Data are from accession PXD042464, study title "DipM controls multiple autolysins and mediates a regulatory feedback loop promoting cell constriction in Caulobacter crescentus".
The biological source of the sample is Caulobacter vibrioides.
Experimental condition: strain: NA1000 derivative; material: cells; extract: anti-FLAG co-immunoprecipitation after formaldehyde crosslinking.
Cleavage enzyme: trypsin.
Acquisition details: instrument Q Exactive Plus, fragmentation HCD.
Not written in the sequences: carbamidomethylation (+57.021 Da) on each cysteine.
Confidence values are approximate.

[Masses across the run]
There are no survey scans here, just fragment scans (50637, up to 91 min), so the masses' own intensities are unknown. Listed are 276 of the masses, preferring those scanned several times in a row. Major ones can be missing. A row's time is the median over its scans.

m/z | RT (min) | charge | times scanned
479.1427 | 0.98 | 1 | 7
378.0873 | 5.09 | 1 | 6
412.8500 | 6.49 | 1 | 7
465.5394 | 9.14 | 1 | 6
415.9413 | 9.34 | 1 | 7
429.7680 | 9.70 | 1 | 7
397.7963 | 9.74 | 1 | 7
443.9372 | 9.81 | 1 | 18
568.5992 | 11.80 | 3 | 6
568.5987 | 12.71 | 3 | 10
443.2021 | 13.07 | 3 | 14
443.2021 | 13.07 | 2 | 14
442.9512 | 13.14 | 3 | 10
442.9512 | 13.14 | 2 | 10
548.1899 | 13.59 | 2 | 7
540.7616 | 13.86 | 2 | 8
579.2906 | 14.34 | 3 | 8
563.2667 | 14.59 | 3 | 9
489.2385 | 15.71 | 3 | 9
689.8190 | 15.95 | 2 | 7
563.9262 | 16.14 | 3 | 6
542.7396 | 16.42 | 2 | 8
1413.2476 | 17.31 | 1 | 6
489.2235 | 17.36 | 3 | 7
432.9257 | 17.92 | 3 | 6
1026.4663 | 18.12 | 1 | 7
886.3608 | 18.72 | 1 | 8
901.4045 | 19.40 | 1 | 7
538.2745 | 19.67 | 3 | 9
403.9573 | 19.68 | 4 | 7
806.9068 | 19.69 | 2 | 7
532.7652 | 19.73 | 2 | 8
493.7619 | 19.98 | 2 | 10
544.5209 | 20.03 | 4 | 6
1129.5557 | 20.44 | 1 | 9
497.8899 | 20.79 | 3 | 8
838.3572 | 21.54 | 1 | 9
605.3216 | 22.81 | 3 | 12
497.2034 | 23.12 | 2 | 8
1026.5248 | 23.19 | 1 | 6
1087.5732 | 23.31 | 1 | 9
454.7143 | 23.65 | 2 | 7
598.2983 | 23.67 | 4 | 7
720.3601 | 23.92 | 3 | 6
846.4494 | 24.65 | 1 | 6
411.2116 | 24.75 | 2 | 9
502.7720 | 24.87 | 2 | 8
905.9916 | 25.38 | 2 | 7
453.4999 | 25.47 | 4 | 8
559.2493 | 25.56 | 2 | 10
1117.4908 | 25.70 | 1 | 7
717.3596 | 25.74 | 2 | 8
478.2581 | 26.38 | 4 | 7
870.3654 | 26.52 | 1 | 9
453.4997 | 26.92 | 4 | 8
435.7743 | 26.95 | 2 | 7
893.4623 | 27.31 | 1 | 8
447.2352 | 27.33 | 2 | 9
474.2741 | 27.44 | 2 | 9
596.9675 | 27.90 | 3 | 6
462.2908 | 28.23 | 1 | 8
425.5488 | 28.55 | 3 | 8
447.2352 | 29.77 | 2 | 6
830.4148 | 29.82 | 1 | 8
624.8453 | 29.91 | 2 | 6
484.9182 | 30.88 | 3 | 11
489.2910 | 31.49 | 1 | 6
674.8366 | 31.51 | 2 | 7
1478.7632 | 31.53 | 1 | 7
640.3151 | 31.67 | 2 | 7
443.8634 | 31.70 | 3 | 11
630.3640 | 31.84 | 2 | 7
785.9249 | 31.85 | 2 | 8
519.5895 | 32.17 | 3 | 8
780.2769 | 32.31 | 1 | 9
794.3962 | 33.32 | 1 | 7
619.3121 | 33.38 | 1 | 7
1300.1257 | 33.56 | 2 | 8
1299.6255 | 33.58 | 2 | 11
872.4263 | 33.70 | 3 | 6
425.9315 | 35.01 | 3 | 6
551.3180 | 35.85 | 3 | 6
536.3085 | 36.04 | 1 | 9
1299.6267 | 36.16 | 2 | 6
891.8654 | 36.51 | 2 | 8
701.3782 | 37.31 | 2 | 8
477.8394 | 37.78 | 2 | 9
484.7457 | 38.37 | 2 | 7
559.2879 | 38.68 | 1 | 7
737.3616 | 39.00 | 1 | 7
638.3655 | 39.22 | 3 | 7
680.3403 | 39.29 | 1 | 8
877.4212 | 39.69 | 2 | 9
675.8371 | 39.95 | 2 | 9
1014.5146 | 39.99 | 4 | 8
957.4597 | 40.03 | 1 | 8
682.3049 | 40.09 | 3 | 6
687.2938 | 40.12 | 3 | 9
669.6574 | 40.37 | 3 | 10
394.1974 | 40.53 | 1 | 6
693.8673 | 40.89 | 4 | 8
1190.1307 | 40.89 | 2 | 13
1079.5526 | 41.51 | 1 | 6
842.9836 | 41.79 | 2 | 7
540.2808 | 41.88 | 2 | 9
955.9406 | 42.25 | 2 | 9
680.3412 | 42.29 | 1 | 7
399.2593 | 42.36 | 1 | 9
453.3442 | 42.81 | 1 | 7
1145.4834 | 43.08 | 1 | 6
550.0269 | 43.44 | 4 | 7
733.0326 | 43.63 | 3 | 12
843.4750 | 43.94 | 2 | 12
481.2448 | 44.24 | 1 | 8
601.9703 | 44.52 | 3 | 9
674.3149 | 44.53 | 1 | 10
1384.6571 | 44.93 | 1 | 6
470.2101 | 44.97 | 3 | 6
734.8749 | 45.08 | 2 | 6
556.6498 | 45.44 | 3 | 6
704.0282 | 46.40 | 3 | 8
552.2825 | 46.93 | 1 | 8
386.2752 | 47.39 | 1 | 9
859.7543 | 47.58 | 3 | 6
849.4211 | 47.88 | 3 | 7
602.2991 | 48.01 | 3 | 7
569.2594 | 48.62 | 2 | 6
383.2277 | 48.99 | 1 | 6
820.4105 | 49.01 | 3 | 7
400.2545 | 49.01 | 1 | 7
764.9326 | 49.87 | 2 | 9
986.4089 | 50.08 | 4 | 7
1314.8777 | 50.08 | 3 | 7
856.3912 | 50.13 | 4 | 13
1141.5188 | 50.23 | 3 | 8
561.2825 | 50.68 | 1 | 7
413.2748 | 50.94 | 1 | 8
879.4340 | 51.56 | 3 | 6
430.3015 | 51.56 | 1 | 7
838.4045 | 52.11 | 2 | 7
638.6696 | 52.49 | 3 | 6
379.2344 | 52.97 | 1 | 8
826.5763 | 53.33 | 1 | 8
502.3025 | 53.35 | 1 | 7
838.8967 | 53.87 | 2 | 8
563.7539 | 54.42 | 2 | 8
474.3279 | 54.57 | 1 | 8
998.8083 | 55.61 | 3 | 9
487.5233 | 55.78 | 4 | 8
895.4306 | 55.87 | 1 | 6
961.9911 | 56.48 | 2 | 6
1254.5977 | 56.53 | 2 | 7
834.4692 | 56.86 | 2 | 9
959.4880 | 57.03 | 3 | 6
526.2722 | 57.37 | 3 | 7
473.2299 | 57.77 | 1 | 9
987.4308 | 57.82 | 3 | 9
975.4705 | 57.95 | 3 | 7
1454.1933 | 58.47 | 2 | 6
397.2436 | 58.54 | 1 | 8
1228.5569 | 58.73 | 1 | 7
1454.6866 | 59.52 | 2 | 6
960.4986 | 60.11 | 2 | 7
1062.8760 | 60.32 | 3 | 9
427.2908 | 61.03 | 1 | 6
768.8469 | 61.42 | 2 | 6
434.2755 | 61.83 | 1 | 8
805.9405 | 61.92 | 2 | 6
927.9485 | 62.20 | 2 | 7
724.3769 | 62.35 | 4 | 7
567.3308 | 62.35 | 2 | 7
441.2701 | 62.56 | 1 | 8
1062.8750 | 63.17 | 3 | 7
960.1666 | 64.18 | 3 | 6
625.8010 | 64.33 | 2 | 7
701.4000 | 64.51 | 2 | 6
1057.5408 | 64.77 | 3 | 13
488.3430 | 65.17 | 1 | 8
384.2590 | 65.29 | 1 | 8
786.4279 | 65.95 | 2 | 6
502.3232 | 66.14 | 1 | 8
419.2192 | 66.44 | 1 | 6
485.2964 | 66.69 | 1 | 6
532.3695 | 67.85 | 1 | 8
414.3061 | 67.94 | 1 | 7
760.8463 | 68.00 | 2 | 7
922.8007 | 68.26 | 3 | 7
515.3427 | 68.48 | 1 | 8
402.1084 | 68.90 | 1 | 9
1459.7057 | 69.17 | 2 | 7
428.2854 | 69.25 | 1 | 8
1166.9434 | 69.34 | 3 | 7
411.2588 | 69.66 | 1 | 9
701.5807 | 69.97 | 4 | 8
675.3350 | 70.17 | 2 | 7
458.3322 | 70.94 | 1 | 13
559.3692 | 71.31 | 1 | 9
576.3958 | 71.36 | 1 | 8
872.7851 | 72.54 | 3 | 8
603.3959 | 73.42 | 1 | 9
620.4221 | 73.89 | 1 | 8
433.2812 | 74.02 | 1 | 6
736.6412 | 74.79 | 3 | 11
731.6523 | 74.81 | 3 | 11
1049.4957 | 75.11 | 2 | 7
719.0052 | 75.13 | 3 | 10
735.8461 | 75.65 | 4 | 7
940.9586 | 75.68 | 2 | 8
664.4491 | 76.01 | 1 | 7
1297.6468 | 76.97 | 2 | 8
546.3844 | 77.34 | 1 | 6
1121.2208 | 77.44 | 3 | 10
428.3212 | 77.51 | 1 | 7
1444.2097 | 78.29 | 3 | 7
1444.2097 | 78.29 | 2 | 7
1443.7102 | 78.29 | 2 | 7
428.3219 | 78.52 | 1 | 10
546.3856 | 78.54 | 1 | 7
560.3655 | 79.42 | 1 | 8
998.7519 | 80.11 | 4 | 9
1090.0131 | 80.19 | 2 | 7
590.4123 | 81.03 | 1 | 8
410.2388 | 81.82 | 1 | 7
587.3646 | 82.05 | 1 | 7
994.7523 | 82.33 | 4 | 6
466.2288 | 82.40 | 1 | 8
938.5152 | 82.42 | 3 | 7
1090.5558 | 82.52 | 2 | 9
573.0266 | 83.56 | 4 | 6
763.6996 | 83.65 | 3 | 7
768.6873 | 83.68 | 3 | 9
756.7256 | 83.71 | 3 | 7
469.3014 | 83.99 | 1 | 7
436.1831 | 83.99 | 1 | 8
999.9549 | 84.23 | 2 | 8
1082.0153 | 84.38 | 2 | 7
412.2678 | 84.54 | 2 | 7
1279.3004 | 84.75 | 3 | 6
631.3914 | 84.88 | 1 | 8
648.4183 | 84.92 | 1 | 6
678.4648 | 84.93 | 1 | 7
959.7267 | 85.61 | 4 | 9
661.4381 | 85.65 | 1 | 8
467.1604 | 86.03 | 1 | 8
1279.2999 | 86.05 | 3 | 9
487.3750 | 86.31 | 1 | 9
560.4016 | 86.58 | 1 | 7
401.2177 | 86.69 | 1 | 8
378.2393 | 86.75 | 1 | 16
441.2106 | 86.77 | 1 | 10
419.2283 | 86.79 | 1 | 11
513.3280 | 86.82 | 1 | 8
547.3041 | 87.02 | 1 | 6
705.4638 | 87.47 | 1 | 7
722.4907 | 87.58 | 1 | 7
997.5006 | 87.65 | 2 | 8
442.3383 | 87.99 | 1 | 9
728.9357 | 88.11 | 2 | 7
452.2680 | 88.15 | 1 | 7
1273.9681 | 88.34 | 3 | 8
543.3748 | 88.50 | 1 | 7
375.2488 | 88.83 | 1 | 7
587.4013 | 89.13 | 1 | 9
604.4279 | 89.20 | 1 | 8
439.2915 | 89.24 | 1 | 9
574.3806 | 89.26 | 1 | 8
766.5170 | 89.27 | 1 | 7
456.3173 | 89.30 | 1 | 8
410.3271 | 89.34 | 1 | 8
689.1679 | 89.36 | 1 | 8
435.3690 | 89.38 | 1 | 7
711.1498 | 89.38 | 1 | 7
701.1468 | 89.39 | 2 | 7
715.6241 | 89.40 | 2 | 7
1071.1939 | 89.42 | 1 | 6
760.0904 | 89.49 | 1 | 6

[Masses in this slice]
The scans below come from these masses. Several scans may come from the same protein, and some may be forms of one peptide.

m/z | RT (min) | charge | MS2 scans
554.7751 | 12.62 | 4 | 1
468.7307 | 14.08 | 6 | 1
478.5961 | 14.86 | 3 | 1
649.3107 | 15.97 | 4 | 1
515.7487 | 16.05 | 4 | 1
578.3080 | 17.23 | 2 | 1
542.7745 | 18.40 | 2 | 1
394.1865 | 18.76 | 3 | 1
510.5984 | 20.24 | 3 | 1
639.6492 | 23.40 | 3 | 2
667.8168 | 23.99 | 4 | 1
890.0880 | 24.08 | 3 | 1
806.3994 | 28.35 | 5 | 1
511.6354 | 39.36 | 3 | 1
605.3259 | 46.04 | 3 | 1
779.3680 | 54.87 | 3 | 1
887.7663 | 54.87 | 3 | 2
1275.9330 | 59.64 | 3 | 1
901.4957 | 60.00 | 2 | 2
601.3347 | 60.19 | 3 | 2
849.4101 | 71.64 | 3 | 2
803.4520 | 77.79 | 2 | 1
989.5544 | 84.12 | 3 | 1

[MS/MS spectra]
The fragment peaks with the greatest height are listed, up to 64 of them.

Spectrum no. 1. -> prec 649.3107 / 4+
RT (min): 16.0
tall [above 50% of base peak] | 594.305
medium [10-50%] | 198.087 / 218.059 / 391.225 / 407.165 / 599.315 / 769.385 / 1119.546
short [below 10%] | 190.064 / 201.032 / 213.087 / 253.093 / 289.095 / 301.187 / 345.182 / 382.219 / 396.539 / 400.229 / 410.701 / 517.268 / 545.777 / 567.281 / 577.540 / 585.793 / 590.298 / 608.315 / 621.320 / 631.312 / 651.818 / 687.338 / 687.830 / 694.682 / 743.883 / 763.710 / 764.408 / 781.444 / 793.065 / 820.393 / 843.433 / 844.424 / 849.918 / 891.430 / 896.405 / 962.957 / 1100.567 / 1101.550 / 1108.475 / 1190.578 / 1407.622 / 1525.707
Peptide: GCAPQRPEPDLADPGHDPQRPAGR
Confidence: high, 99%
Lower-ranked matches: n/a
From: Holdfast synthesis protein HfsA (hfsA, A0A0H3CCB5)
Annotated peaks: 594.305: y11++, 391.225: y7++, 769.385: y21+++, 218.059: b2+, 407.165: int DPGH, 793.065: y22+++, 396.539: y11+++, 781.444: y7+, 585.793: y11-NH3++, 289.095: b3+, 743.883: y14++, 896.405: b8+, 651.818: y12++, 1407.622: b13+, 517.268: y9++, 1108.475: b10+, 545.777: y10++, 382.219: y4-H2O+, 190.064: a2+, 608.315: int PQRPE, 764.408: y7-NH3+, 400.229: y4+, 213.087: int PD, 962.957: y18++, 849.918: y16++, 687.338: y13++, 345.182: y9+++, 253.093: int HD

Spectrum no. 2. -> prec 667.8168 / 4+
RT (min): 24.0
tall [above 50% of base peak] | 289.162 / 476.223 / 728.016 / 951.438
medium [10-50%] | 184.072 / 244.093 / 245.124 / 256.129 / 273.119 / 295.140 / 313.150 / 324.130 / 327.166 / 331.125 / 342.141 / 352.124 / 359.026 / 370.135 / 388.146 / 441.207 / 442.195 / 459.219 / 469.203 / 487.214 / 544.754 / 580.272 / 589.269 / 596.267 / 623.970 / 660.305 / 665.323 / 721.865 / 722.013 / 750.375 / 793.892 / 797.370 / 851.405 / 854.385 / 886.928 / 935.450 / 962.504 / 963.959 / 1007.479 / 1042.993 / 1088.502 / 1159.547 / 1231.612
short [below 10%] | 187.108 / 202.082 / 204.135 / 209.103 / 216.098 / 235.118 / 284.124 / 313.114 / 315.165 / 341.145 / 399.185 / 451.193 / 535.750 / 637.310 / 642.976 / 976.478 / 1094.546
Peptide: GSGADVPASGPADSGLGLAHPGHAGAGDGGR
Confidence: high, 99%
Lower-ranked matches: n/a
From: Holdfast synthesis protein HfsA (hfsA, A0A0H3CCB5)
Annotated peaks: 951.438: y11+, 728.016: y25+++, 476.223: y11++, 289.162: y3+, 665.323: y15++, 370.135: b5-H2O+, 1007.479: y23++, 793.892: y18++, 487.214: b6+, 935.450: y21++, 469.203: b6-H2O+, 388.146: b5+, 256.129: int PAS, 750.375: y17++, 851.405: y19++, 963.959: y22++, 459.219: a6+, 623.970: y21+++, 589.269: y7+, 244.093: int GAD, 580.272: y13++, 660.305: y8+, 313.150: int PASG, 331.125: int SGAD, 273.119: b4+, 544.754: y12++, 184.072: b3-H2O+, 1042.993: y24++, 886.928: y20++, 854.385: y10+, 245.124: a4+, 1088.502: y12+, 797.370: y9+, 295.140: y7++, 721.865: y16++, 202.082: b3+, 216.098: int SGA, 315.165: int SGLG, 284.124: int PAD, 399.185: y9++, 642.976: y22+++, 341.145: int GPAD, 535.750: y12-H2O++, 209.103: int AH, 235.118: int HP

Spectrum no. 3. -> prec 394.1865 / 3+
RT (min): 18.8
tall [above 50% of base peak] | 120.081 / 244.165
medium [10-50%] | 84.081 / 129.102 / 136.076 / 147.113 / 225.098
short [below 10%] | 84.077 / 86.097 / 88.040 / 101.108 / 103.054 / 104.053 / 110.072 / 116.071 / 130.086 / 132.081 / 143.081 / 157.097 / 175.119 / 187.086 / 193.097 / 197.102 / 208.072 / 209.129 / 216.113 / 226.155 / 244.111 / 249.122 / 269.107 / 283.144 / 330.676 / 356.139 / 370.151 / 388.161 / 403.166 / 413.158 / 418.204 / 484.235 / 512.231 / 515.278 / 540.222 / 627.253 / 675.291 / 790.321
Peptide: FYSHMGVDPK
Confidence: fairly high, 90%
Lower-ranked matches: n/a
From: Multimodular transpeptidase-transglycosylase PBP 1A (pbp1A, A0A0H3C701)
Annotated peaks: 120.081: Imm-F, 244.165: y2+, 136.076: Imm-Y, 129.102: y1-H2O+, 147.113: y1+, 84.081: Imm-K-NH3, 225.098: int SH, 110.072: Imm-H, 283.144: a2+, 226.155: y2-H2O+, 130.086: y1-NH3+, 388.161: int YSH, 370.151: int YSH-H2O, 101.108: Imm-K, 356.139: int SHM, 104.053: Imm-M, 269.107: int HM, 88.040: Imm-D, 403.166: int MGVD, 157.097: int GV, 515.278: y5+, 197.102: int SH-CO, 413.158: int SHMG

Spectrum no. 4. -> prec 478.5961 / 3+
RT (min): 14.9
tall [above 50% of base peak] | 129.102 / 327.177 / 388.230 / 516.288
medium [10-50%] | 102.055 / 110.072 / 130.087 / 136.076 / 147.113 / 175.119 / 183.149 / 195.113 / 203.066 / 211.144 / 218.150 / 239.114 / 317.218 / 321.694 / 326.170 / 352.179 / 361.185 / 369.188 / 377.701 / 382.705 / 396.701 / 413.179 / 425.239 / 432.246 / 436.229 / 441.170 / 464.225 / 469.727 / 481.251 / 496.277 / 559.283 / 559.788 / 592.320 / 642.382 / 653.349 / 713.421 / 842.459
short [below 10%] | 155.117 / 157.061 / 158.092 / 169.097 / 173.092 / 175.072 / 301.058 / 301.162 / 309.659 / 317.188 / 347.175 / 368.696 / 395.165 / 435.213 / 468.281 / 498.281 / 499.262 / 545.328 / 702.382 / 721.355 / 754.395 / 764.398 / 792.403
Peptide: RGSYKEAPIDVAK
Confidence: high, 99%
Lower-ranked matches: n/a
From: Multimodular transpeptidase-transglycosylase PBP 1A (pbp1A, A0A0H3C701)
Annotated peaks: 129.102: y1-H2O+, 642.382: y6+, 464.225: b4+, 326.170: int PID, 436.229: b8-H2O++, 352.179: b6-H2O++, 136.076: Imm-Y, 321.694: y6++, 147.113: y1+, 361.185: b6++, 592.320: b5+, 396.701: b7++, 130.087: y1-NH3+, 218.150: y2+, 432.246: y4+, 559.788: b10++ 13C, 425.239: int PIDV, 842.459: y8+, 496.277: int PIDVA, 317.218: y3+, 559.283: b10++, 713.421: y7+, 102.055: Imm-E, 721.355: b6+, 792.403: b7+, 545.328: y5+, 301.162: b3+

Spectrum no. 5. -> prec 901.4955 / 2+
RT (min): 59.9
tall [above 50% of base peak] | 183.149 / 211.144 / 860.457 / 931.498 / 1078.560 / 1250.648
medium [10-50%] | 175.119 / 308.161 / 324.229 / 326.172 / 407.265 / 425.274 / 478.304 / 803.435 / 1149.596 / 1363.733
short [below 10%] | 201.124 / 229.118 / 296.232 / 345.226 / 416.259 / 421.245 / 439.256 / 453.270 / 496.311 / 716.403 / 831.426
Peptide: EVPLITAFAGSSNVAAVR
Confidence: high, 99%
Lower-ranked matches: n/a
From: Multimodular transpeptidase-transglycosylase PBP 1A (pbp1A, A0A0H3C701)
Annotated peaks: 1250.648: y13+, 211.144: int PL, 860.457: y9+, 1078.560: y11+, 931.498: y10+, 183.149: int PL-CO, 1149.596: y12+, 324.229: int PLI, 175.119: y1+, 1363.733: y14+, 425.274: int PLIT, 308.161: b3-H2O+, 803.435: y8+, 326.172: b3+, 716.403: y7+, 496.311: int PLITA, 421.245: b4-H2O+, 229.118: b2+, 439.256: b4+, 345.226: y3+, 201.124: a2+, 416.259: y4+

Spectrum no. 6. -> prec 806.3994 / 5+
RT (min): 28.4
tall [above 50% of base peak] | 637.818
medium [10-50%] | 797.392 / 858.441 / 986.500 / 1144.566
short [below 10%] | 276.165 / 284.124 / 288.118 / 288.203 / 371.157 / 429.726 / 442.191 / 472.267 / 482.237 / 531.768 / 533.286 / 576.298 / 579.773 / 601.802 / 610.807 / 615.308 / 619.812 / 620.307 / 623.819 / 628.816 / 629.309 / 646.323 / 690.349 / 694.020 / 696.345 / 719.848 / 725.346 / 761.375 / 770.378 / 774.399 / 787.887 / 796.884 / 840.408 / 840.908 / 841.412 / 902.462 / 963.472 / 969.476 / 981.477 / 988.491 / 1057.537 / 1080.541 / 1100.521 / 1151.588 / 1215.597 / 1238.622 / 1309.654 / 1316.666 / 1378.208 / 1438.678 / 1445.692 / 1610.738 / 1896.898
Peptide: no confident match

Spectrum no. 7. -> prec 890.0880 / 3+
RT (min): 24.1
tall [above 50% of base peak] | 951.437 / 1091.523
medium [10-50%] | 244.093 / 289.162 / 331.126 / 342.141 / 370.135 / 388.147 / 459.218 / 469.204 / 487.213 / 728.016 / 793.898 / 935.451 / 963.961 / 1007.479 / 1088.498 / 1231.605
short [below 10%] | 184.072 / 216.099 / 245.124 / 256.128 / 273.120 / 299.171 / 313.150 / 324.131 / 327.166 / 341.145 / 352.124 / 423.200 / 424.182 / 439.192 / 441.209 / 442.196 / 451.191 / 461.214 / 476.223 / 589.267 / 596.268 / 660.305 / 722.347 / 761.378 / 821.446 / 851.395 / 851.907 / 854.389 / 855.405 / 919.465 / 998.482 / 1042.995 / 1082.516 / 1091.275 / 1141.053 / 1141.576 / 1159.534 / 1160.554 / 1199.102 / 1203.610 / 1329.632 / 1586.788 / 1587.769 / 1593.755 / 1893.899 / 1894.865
Same neutral mass as scan 2, at another charge and at about the same time. The peaks in common include scan 2's y11+, y11++, y12+, y18++, y21++, y22++, y23++ and y24++.
Peptide: GSGADVPASGPADSGLGLAHPGHAGAGDGGR
Confidence: high, 99%
Lower-ranked matches: n/a
From: Holdfast synthesis protein HfsA (hfsA, A0A0H3CCB5)
Annotated peaks: 1091.523: y25++, 951.437: y11+, 289.162: y3+, 1007.479: y23++, 487.213: b6+, 370.135: b5-H2O+, 469.204: b6-H2O+, 388.147: b5+, 935.451: y21++, 459.218: a6+, 963.961: y22++, 1088.498: y12+, 331.126: int SGAD, 793.898: y18++, 244.093: int GAD, 1082.516: y25-H2O++, 1042.995: y24++, 589.267: y7+, 1586.788: y18+, 1159.534: y13+, 184.072: b3-H2O+, 273.120: b4+, 476.223: y11++, 660.305: y8+, 1329.632: y15+, 1141.053: y26++, 854.389: y10+, 313.150: int PASG, 256.128: int PAS, 998.482: y23-H2O++, 461.214: y5+, 245.124: a4+, 216.099: int SGA, 341.145: int GPAD

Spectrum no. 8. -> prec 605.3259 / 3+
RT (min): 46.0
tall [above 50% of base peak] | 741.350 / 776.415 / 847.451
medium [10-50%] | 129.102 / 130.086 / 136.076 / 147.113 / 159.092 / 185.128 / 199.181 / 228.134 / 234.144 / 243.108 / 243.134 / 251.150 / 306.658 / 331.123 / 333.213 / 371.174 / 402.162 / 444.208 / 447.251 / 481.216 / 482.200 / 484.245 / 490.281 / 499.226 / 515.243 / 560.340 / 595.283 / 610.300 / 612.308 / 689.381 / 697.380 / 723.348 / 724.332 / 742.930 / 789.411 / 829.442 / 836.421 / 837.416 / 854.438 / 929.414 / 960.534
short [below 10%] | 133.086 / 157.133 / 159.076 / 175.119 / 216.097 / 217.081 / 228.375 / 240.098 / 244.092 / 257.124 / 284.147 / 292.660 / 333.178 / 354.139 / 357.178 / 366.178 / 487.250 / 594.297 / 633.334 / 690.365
Peptide: QQNQIELIASENIVSK
Confidence: high, 99%
Lower-ranked matches: n/a
From: Serine hydroxymethyltransferase (glyA, Q9A8J6)
Annotated peaks: 847.451: y8+, 741.350: b6+, 776.415: y7+, 499.226: b4+, 129.102: y1-H2O+, 234.144: y2+, 854.438: b7+, 333.213: y3+, 595.283: b5-NH3+, 482.200: b4-NH3+, 724.332: b6-NH3+, 837.416: b7-NH3+, 612.308: b5+, 723.348: b6-H2O+, 331.123: int SEN, 560.340: y5+, 147.113: y1+, 689.381: y6+, 243.108: int QN, 444.208: int SENI, 185.128: int IA, 960.534: y9+, 481.216: b4-H2O+, 130.086: y1-NH3+, 829.442: y8-H2O+, 402.162: int ASEN, 836.421: b7-H2O+, 243.134: int IE, 228.134: int NI, 157.133: int IA-CO, 240.098: b2-NH3+, 594.297: b5-H2O+, 354.139: b3-NH3+, 244.092: int EN, 159.076: int AS, 257.124: b2+, 216.097: int EN-CO, 217.081: int SE, 357.178: int ENI

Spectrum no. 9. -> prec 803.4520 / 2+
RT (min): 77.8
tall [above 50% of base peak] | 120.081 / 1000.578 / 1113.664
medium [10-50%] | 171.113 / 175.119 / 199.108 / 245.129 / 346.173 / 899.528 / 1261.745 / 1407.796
Peptide: TPFFLTQALIGELR
Confidence: fairly high, 90%
Lower-ranked matches: n/a
From: D-xylose 1-dehydrogenase (CCNA_01642, A0A0H3C8G0)
Annotated peaks: 1000.578: y9+, 120.081: Imm-F, 1113.664: y10+, 175.119: y1+, 346.173: b3+, 171.113: a2+, 245.129: int PF, 1407.796: y12+, 899.528: y8+, 199.108: b2+

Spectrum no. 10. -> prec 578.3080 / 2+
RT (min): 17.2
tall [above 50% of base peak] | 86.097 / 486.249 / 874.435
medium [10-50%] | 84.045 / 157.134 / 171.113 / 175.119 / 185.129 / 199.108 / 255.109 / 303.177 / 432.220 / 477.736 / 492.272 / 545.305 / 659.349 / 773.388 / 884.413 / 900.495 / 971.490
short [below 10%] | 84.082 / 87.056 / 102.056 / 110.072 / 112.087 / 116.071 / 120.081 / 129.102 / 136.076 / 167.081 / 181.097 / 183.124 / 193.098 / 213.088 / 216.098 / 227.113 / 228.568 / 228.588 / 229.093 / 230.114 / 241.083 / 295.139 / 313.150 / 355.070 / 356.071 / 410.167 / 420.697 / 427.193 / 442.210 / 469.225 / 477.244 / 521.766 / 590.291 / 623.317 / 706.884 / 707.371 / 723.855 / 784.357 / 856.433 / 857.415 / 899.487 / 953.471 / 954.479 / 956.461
Peptide: LAPTNNIEGAR
Confidence: high, 99%
Lower-ranked matches: n/a
From: Multimodular transpeptidase-transglycosylase PBP 1A (pbp1A, A0A0H3C701)
Annotated peaks: 486.249: y9++, 86.097: Imm-L/I, 874.435: y8+, 773.388: y7+, 971.490: y9+, 157.134: a2+, 171.113: int PT-CO, 432.220: y4+, 199.108: int PT, 175.119: y1+, 303.177: y3+, 659.349: y6+, 477.736: y9-NH3++, 185.129: b2+, 545.305: y5+, 84.045: Imm-E-H2O, 857.415: y8-NH3+, 427.193: int PTNN, 295.139: int PTN-H2O, 521.766: y10++, 477.244: y9-H2O++, 313.150: int PTN, 856.433: y8-H2O+, 707.371: b7-NH3+, 87.056: Imm-N, 181.097: int PT-H2O, 112.087: Imm-R-NH3, 954.479: y9-H2O+ 13C, 102.056: Imm-E, 216.098: int TN, 229.093: int NN, 953.471: y9-H2O+

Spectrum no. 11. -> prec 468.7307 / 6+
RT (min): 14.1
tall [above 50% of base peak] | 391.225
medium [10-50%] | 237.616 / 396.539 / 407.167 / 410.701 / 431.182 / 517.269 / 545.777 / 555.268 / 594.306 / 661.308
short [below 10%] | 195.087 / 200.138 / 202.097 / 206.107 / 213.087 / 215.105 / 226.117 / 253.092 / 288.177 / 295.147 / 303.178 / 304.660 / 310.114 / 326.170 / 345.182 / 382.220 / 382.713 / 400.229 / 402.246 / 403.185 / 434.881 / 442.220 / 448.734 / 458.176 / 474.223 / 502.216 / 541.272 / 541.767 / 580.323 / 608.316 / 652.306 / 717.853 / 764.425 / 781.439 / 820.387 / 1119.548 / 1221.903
Relative to scan 1, the neutral mass is about 213.13 Da heavier. Recurring here: scan 1's y4+, y7+, y7++, y9++, y9+++, y10++, y11++ and y11+++. Moved by the same mass: scan 1's b2+ to 431.182 (b4+ here), b3+ to 502.216 (b5+ here).
Peptide: GRGCAPQRPEPDLADPGHDPQRPAGR
Confidence: high, 99%
Lower-ranked matches: n/a
From: Holdfast synthesis protein HfsA (hfsA, A0A0H3CCB5)
Annotated peaks: 391.225: y7++, 594.306: y11++, 661.308: b12++, 555.268: b10++, 396.539: y11+++, 545.777: y10++, 407.167: int DPGH, 431.182: b4+, 517.269: y9++, 474.223: a5+, 213.087: int PD, 652.306: b12-H2O++, 781.439: y7+, 442.220: b8++, 608.316: int PQRPE, 502.216: b5+, 400.229: y4+, 345.182: y9+++, 253.092: int HD, 382.220: y4-H2O+, 382.713: y7-NH3++, 448.734: y8++, 717.853: b13++, 310.114: int GHD, 303.178: y3+, 764.425: y7-NH3+, 403.185: a4+, 434.881: y12+++, 326.170: int PDL, 295.147: b8+++, 195.087: int GH, 226.117: int PQ

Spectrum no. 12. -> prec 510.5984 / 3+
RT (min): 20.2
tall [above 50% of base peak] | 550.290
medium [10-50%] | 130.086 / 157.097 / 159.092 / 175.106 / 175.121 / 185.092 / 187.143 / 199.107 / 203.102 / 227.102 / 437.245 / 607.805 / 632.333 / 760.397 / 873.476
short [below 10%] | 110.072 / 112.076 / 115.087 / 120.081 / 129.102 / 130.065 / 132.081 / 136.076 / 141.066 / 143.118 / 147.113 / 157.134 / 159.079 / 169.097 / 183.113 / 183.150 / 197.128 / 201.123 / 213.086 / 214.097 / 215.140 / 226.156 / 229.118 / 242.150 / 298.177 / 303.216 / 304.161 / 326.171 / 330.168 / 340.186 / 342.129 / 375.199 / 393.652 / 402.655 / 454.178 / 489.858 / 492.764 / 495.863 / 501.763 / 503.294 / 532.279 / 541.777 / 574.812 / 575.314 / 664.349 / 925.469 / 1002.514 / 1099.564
Peptide: TTLDPELQEKAER
Confidence: high, 99%
Lower-ranked matches: n/a
From: Multimodular transpeptidase-transglycosylase PBP 1A (pbp1A, A0A0H3C701)
Annotated peaks: 550.290: y9++, 175.106: a2+, 873.476: y7+, 203.102: b2+, 227.102: int PE, 760.397: y6+, 185.092: b2-H2O+, 175.121: y1+, 607.805: y10++, 199.107: int PE-CO, 437.245: y7++, 187.143: int TL-CO, 632.333: y5+, 503.294: y4+, 375.199: y3+, 1099.564: y9+, 342.129: int DPE, 1002.514: y8+, 340.186: int PEL, 501.763: y8++, 201.123: int LD-CO, 229.118: int LD, 215.140: int TL, 298.177: b3-H2O+, 213.086: int DP, 242.150: int LQ, 492.764: y8-H2O++, 664.349: y11++, 304.161: y2+, 541.777: y9-NH3++, 197.128: int TL-H2O, 326.171: int LDP, 330.168: int TLD

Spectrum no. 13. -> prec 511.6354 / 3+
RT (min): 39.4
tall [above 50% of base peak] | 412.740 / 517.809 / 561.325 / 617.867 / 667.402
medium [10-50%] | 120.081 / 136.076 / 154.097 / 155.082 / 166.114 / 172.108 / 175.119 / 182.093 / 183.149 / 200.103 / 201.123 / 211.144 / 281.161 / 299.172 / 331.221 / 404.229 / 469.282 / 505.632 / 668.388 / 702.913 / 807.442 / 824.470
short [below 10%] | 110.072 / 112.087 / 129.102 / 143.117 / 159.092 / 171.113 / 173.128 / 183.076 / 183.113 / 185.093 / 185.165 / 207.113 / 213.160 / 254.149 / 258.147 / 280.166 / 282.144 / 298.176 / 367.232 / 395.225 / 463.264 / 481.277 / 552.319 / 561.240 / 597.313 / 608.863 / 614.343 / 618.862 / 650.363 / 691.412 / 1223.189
Peptide: QAVLSPLPLGPERR
Confidence: high, 99%
Lower-ranked matches: n/a
From: Pentapeptide repeat protein (CCNA_02342, A0A0H3CBU5)
Annotated peaks: 561.325: y10++, 517.809: y9++, 617.867: y11++, 412.740: y7++, 667.402: y12++, 182.093: b2-H2O+, 505.632: parent-H2O+++, 175.119: y1+, 172.108: a2+, 183.149: int PL-CO, 155.082: int GP, 281.161: b3-H2O+, 824.470: y7+, 807.442: y7-NH3+, 404.229: y7-NH3++, 299.172: b3+, 331.221: y2+, 200.103: b2+, 201.123: int LS, 211.144: int PL, 166.114: y2++, 469.282: y8++, 185.165: int VL-CO, 185.093: int SP, 650.363: int PLGPER, 282.144: b3-NH3+, 183.076: b2-NH3+, 280.166: int LSP-H2O, 481.277: b5-H2O+, 614.343: y5+, 597.313: y5-NH3+, 173.128: int LS-CO, 213.160: int VL, 691.412: b7-H2O+, 608.863: y11-H2O++, 298.176: int LSP, 112.087: Imm-R-NH3, 183.113: int LS-H2O, 552.319: y10-H2O++, 395.225: b4-NH3+, 171.113: int AV, 143.117: int AV-CO

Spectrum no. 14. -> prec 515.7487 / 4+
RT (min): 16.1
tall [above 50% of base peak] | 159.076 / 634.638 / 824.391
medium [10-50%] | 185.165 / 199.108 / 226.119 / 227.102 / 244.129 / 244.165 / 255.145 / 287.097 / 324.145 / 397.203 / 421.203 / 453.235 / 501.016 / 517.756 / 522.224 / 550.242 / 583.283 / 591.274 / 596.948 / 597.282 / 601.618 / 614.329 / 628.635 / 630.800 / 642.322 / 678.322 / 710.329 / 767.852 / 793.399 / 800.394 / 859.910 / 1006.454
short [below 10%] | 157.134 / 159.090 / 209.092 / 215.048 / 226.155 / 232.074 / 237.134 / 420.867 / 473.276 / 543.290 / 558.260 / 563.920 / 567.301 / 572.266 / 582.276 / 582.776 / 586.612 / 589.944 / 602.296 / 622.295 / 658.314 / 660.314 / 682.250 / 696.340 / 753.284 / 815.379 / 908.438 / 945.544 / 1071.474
Peptide: SALDRQEPEEARPGPGDHV
Confidence: high, 99%
Lower-ranked matches: n/a
From: Holdfast synthesis protein HfsA (hfsA, A0A0H3CCB5)
Annotated peaks: 634.638: y17+++, 159.076: b2+, 244.165: a3+, 255.145: y2+, 630.800: y12++, 597.282: y16+++ 13C, 517.756: y10++, 453.235: y9++, 800.394: b7+, 596.948: y16+++, 678.322: y7+, 583.283: int PEEAR, 582.776: y11++ 13C, 622.295: y12-NH3++, 660.314: y7-H2O+, 658.314: y18+++, 582.276: y11++, 420.867: y12+++, 543.290: b5+, 237.134: y2-H2O+

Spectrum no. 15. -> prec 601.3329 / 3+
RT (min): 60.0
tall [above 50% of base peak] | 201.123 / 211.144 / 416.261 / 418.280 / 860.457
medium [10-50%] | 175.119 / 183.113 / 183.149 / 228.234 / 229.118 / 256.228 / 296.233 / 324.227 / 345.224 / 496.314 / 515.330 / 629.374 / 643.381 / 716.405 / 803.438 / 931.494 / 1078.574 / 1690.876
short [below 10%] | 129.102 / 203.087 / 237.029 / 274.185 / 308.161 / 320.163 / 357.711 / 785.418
Same neutral mass as scan 5, at another charge and at about the same time. Shared peaks include scan 5's b2+, y1+, y3+, y4+, y7+, y8+, y9+ and y10+.
Peptide: EVPLITAFAGSSNVAAVR
Confidence: high, 99%
Lower-ranked matches: n/a
From: Multimodular transpeptidase-transglycosylase PBP 1A (pbp1A, A0A0H3C701)
Annotated peaks: 201.123: a2+, 416.261: y4+, 860.457: y9+, 211.144: int PL, 175.119: y1+, 183.149: int PL-CO, 345.224: y3+, 515.330: y5+, 716.405: y7+, 324.227: int PLI, 629.374: y6+, 643.381: int PLITAF, 931.494: y10+, 803.438: y8+, 496.314: int PLITA, 229.118: b2+, 274.185: y2+, 308.161: b3-H2O+

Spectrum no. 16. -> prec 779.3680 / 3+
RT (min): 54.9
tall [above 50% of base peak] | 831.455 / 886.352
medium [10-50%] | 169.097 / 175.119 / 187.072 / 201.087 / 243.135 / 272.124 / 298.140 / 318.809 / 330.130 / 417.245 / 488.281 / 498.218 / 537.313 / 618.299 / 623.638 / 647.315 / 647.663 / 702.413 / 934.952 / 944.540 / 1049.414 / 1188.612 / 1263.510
Peptide: RYYGGCEYVDEIETIAIER
Confidence: high, 99%
Lower-ranked matches: n/a
From: Serine hydroxymethyltransferase (glyA, Q9A8J6)
Annotated peaks: 886.352: b7+, 831.455: y7+, 1188.612: y10+, 1049.414: b8+, 243.135: int EI, 417.245: y3+, 702.413: y6+, 1263.510: b10+, 944.540: y8+, 175.119: y1+, 488.281: y4+

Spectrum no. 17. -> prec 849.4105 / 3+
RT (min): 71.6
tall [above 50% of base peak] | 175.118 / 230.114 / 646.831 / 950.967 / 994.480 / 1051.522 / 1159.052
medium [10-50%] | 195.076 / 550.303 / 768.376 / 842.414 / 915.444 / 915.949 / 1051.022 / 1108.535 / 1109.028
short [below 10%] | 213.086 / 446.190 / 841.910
Peptide: TQTDLSAFFGADLATADRDIFDR
Confidence: high, 99%
Lower-ranked matches: n/a
From: Serine hydroxymethyltransferase (glyA, Q9A8J6)
Annotated peaks: 230.114: b2+, 994.480: y18++, 1159.052: y21++, 175.118: y1+, 1051.522: y19++ 13C, 646.831: y11++, 950.967: y17++, 915.949: y16++ 13C, 1051.022: y19++, 915.444: y16++, 768.376: y14++, 550.303: y4+, 842.414: y15++ 13C, 1108.535: y9+, 446.190: b4+, 841.910: y15++, 213.086: b2-NH3+

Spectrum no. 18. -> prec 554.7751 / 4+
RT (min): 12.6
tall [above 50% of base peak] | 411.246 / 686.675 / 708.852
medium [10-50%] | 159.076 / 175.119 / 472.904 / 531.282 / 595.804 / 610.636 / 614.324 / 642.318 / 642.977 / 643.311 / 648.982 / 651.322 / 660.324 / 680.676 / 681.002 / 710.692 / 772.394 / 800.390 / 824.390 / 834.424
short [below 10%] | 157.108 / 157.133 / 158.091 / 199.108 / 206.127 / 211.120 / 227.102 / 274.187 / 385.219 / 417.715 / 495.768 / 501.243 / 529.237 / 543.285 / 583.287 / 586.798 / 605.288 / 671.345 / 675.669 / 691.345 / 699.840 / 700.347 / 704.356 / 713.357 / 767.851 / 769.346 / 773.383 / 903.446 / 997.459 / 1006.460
Against scan 14, this peptide measures about 156.11 Da heavier. The peaks in common include that scan's b2+, b5+ and b7+. Moved by the same mass, divided by the ion's charge: scan 14's y2+ to 411.246 (y3+ here), y7+ to 834.424 (y8+ here), y9++ to 531.282 (y10++ here), y10++ to 595.804 (y11++ here), y11++ to 660.324 (y12++ here).
Peptide: SALDRQEPEEARPGPGDHVR
Confidence: high, 99%
Lower-ranked matches: n/a
From: Holdfast synthesis protein HfsA (hfsA, A0A0H3CCB5)
Annotated peaks: 686.675: y18+++, 708.852: y13++, 411.246: y3+, 159.076: b2+, 531.282: y10++, 648.982: y17+++, 660.324: y12++, 472.904: y13+++, 175.119: y1+, 595.804: y11++, 800.390: b7+, 834.424: y8+, 610.636: y16+++, 651.322: y12-H2O++, 772.394: a7+, 671.345: b6+, 583.287: y5+, 529.237: int DRQE, 700.347: y13-NH3++, 199.108: int EP-CO, 417.715: y8++, 385.219: int LDR, 274.187: y2+, 227.102: int EP, 773.383: y14++, 543.285: b5+, 495.768: y9++, 586.798: y11-H2O++, 699.840: y13-H2O++, 157.108: y1-H2O+, 206.127: y3++, 158.091: y1-NH3+

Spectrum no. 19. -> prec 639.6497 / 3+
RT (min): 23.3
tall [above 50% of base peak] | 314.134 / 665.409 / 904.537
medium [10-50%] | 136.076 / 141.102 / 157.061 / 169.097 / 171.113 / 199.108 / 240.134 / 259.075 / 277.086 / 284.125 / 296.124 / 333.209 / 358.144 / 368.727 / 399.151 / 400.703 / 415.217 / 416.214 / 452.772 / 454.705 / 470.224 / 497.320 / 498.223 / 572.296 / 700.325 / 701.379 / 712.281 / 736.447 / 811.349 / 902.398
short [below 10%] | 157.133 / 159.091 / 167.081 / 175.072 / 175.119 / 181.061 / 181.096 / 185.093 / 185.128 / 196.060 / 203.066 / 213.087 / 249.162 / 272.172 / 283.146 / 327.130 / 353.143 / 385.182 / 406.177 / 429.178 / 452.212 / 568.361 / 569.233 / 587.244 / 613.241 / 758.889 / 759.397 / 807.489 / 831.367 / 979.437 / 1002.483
Peptide: SDPTDPADDVPAAPAPKPR
Confidence: high, 99%
Lower-ranked matches: n/a
From: Multimodular transpeptidase-transglycosylase PBP 1A (pbp1A, A0A0H3C701)
Annotated peaks: 904.537: y9+, 665.409: y6+, 314.134: int DPT, 399.151: int DPAD, 452.772: y9++, 497.320: y4+, 296.124: int DPT-H2O, 701.379: y14++, 498.223: int PADDV, 240.134: int PAA, 333.209: y6++, 284.125: int DPA, 736.447: y7+, 368.727: y7++, 572.296: y17+++, 759.397: y15++ 13C, 203.066: b2+, 807.489: y8+, 175.072: a2+, 568.361: y5+, 175.119: y1+, 272.172: y2+, 613.241: b6+, 758.889: y15++, 249.162: y4++

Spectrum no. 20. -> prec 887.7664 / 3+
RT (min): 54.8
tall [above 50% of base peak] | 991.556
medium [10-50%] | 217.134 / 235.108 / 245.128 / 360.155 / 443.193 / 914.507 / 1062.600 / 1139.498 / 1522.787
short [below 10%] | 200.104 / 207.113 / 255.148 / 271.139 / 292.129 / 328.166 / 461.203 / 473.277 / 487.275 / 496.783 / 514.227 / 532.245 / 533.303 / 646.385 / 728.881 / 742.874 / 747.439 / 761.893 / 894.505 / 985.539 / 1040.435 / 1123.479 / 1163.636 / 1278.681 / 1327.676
Peptide: AYMTCNKNGVPFDTAPFTITSGIR
Confidence: fairly high, 90%
Lower-ranked matches: n/a
From: Serine hydroxymethyltransferase (glyA, Q9A8J6)
Annotated peaks: 991.556: y9+, 360.155: int PFD, 1139.498: b10+, 217.134: int PF-CO, 1522.787: y14+, 245.128: int PF, 1062.600: y10+, 235.108: b2+, 1163.636: y11+, 207.113: a2+, 747.439: y7+, 1278.681: y12+, 487.275: y9-H2O++, 1040.435: b9+, 646.385: y6+, 271.139: int NGV, 461.203: int PFDT, 894.505: y8+, 761.893: y14++, 533.303: y5+

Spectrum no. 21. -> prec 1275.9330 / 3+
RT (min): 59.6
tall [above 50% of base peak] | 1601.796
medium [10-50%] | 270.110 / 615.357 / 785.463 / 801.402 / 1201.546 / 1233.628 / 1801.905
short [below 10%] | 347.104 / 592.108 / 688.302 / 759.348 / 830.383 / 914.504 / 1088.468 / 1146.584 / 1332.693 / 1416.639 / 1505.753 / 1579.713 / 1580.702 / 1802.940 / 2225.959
Peptide: KAAACDAAAEELSQYGECVSLPGDVSTMEGIQGLAAR
Confidence: fairly high, 90%
Lower-ranked matches: n/a
From: D-xylose 1-dehydrogenase (CCNA_01642, A0A0H3C8G0)
Annotated peaks: 1601.796: y16+, 801.402: y16++, 1801.905: y18+, 1233.628: y12+, 785.463: y8+, 615.357: y6+, 1201.546: b12+, 270.110: int PGD, 1332.693: y13+, 914.504: y9+, 1088.468: b11+, 1416.639: b14+, 830.383: b9+, 759.348: b8+, 1579.713: b15+, 1146.584: y11+, 347.104: int ACD, 688.302: b7+

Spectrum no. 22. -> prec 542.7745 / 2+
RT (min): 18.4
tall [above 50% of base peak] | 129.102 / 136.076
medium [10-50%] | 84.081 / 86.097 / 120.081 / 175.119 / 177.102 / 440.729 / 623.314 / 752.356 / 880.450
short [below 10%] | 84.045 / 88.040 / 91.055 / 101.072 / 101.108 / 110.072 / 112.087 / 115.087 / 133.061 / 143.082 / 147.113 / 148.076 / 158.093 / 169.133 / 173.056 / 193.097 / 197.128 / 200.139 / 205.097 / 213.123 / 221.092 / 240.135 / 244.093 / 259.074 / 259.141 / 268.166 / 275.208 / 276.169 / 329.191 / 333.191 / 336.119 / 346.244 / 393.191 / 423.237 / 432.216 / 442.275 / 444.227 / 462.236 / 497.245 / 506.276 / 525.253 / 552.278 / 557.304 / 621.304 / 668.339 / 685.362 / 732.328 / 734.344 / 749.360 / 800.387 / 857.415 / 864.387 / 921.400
Peptide: GFKEAEFTR
Confidence: high, 99%
Lower-ranked matches: n/a
From: Serine hydroxymethyltransferase (glyA, Q9A8J6)
Annotated peaks: 752.356: y6+, 84.081: Imm-K-NH3, 623.314: y5+, 177.102: a2+, 120.081: Imm-F, 440.729: y7++, 175.119: y1+, 880.450: y7+, 552.278: y4+, 423.237: y3+, 276.169: y2+, 734.344: y6-H2O+, 462.236: b4+, 432.216: y7-NH3++, 259.141: y2-NH3+, 205.097: b2+, 101.108: Imm-K, 158.093: y1-NH3+, 444.227: b4-H2O+, 112.087: Imm-R-NH3, 84.045: Imm-E-H2O, 333.191: b3+

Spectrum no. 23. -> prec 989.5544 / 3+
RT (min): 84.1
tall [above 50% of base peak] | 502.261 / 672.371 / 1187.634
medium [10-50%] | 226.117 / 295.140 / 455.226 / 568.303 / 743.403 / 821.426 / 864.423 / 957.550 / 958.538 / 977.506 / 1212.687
Peptide: EAIAAGHDVIPIPGASAALAALTLAGLPTER
Confidence: fairly high, 90%
Lower-ranked matches: n/a
From: Ribosomal RNA small subunit methyltransferase I (rsmI, A0A0H3C5A7)
Annotated peaks: 672.371: y6+, 1187.634: b12+, 502.261: y4+, 977.506: b10+, 743.403: y7+, 957.550: y9+, 1212.687: y12+, 455.226: int PGASAA, 821.426: b18++, 864.423: b9+, 226.117: int PGA

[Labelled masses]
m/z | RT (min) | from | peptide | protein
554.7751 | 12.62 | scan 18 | SALDRQEPEEARPGPGDHVR | hfsA
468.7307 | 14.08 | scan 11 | GRGCAPQRPEPDLADPGHDPQRPAGR | hfsA
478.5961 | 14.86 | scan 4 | RGSYKEAPIDVAK | pbp1A
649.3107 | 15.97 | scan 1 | GCAPQRPEPDLADPGHDPQRPAGR | hfsA
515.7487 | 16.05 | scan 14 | SALDRQEPEEARPGPGDHV | hfsA
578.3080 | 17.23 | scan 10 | LAPTNNIEGAR | pbp1A
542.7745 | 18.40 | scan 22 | GFKEAEFTR | glyA
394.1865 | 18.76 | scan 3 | FYSHMGVDPK | pbp1A
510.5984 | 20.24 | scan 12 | TTLDPELQEKAER | pbp1A
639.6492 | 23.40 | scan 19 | SDPTDPADDVPAAPAPKPR | pbp1A
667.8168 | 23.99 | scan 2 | GSGADVPASGPADSGLGLAHPGHAGAGDGGR | hfsA
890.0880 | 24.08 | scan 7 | GSGADVPASGPADSGLGLAHPGHAGAGDGGR | hfsA
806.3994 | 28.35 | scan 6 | no label | -
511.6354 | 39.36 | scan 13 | QAVLSPLPLGPERR | Pentapeptide repeat protein (A0A0H3CBU5)
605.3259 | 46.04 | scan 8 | QQNQIELIASENIVSK | glyA
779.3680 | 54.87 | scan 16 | RYYGGCEYVDEIETIAIER | glyA
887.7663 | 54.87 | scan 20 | AYMTCNKNGVPFDTAPFTITSGIR | glyA
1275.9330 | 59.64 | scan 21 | KAAACDAAAEELSQYGECVSLPGDVSTMEGIQGLAAR | D-xylose 1-dehydrogenase (A0A0H3C8G0)
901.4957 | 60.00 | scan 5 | EVPLITAFAGSSNVAAVR | pbp1A
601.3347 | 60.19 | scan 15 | EVPLITAFAGSSNVAAVR | pbp1A
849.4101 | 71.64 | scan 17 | TQTDLSAFFGADLATADRDIFDR | glyA
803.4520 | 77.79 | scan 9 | TPFFLTQALIGELR | D-xylose 1-dehydrogenase (A0A0H3C8G0)
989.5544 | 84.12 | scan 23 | EAIAAGHDVIPIPGASAALAALTLAGLPTER | rsmI

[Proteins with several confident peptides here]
- Scans 1, 2, 7, 11, 14 and 18: 5 peptides of Holdfast synthesis protein HfsA (hfsA, A0A0H3CCB5). These scans cover residues 339-364, 442-461 and 469-499 of its 512 residues.
- Scans 3, 4, 5, 10, 12, 15 and 19: 6 peptides of Multimodular transpeptidase-transglycosylase PBP 1A (pbp1A, A0A0H3C701). These scans cover residues 2-20, 227-239, 256-265, 375-385, 450-462 and 560-577 of its 794 residues.
- Scans 8, 16, 17, 20 and 22: 5 peptides of Serine hydroxymethyltransferase (glyA, Q9A8J6). These scans cover residues 3-25, 33-48, 70-88, 346-369 and 379-387 of its 429 residues.
- Scans 9 and 21: 2 peptides of D-xylose 1-dehydrogenase (CCNA_01642, A0A0H3C8G0). These scans cover residues 43-79 and 120-133 of its 255 residues.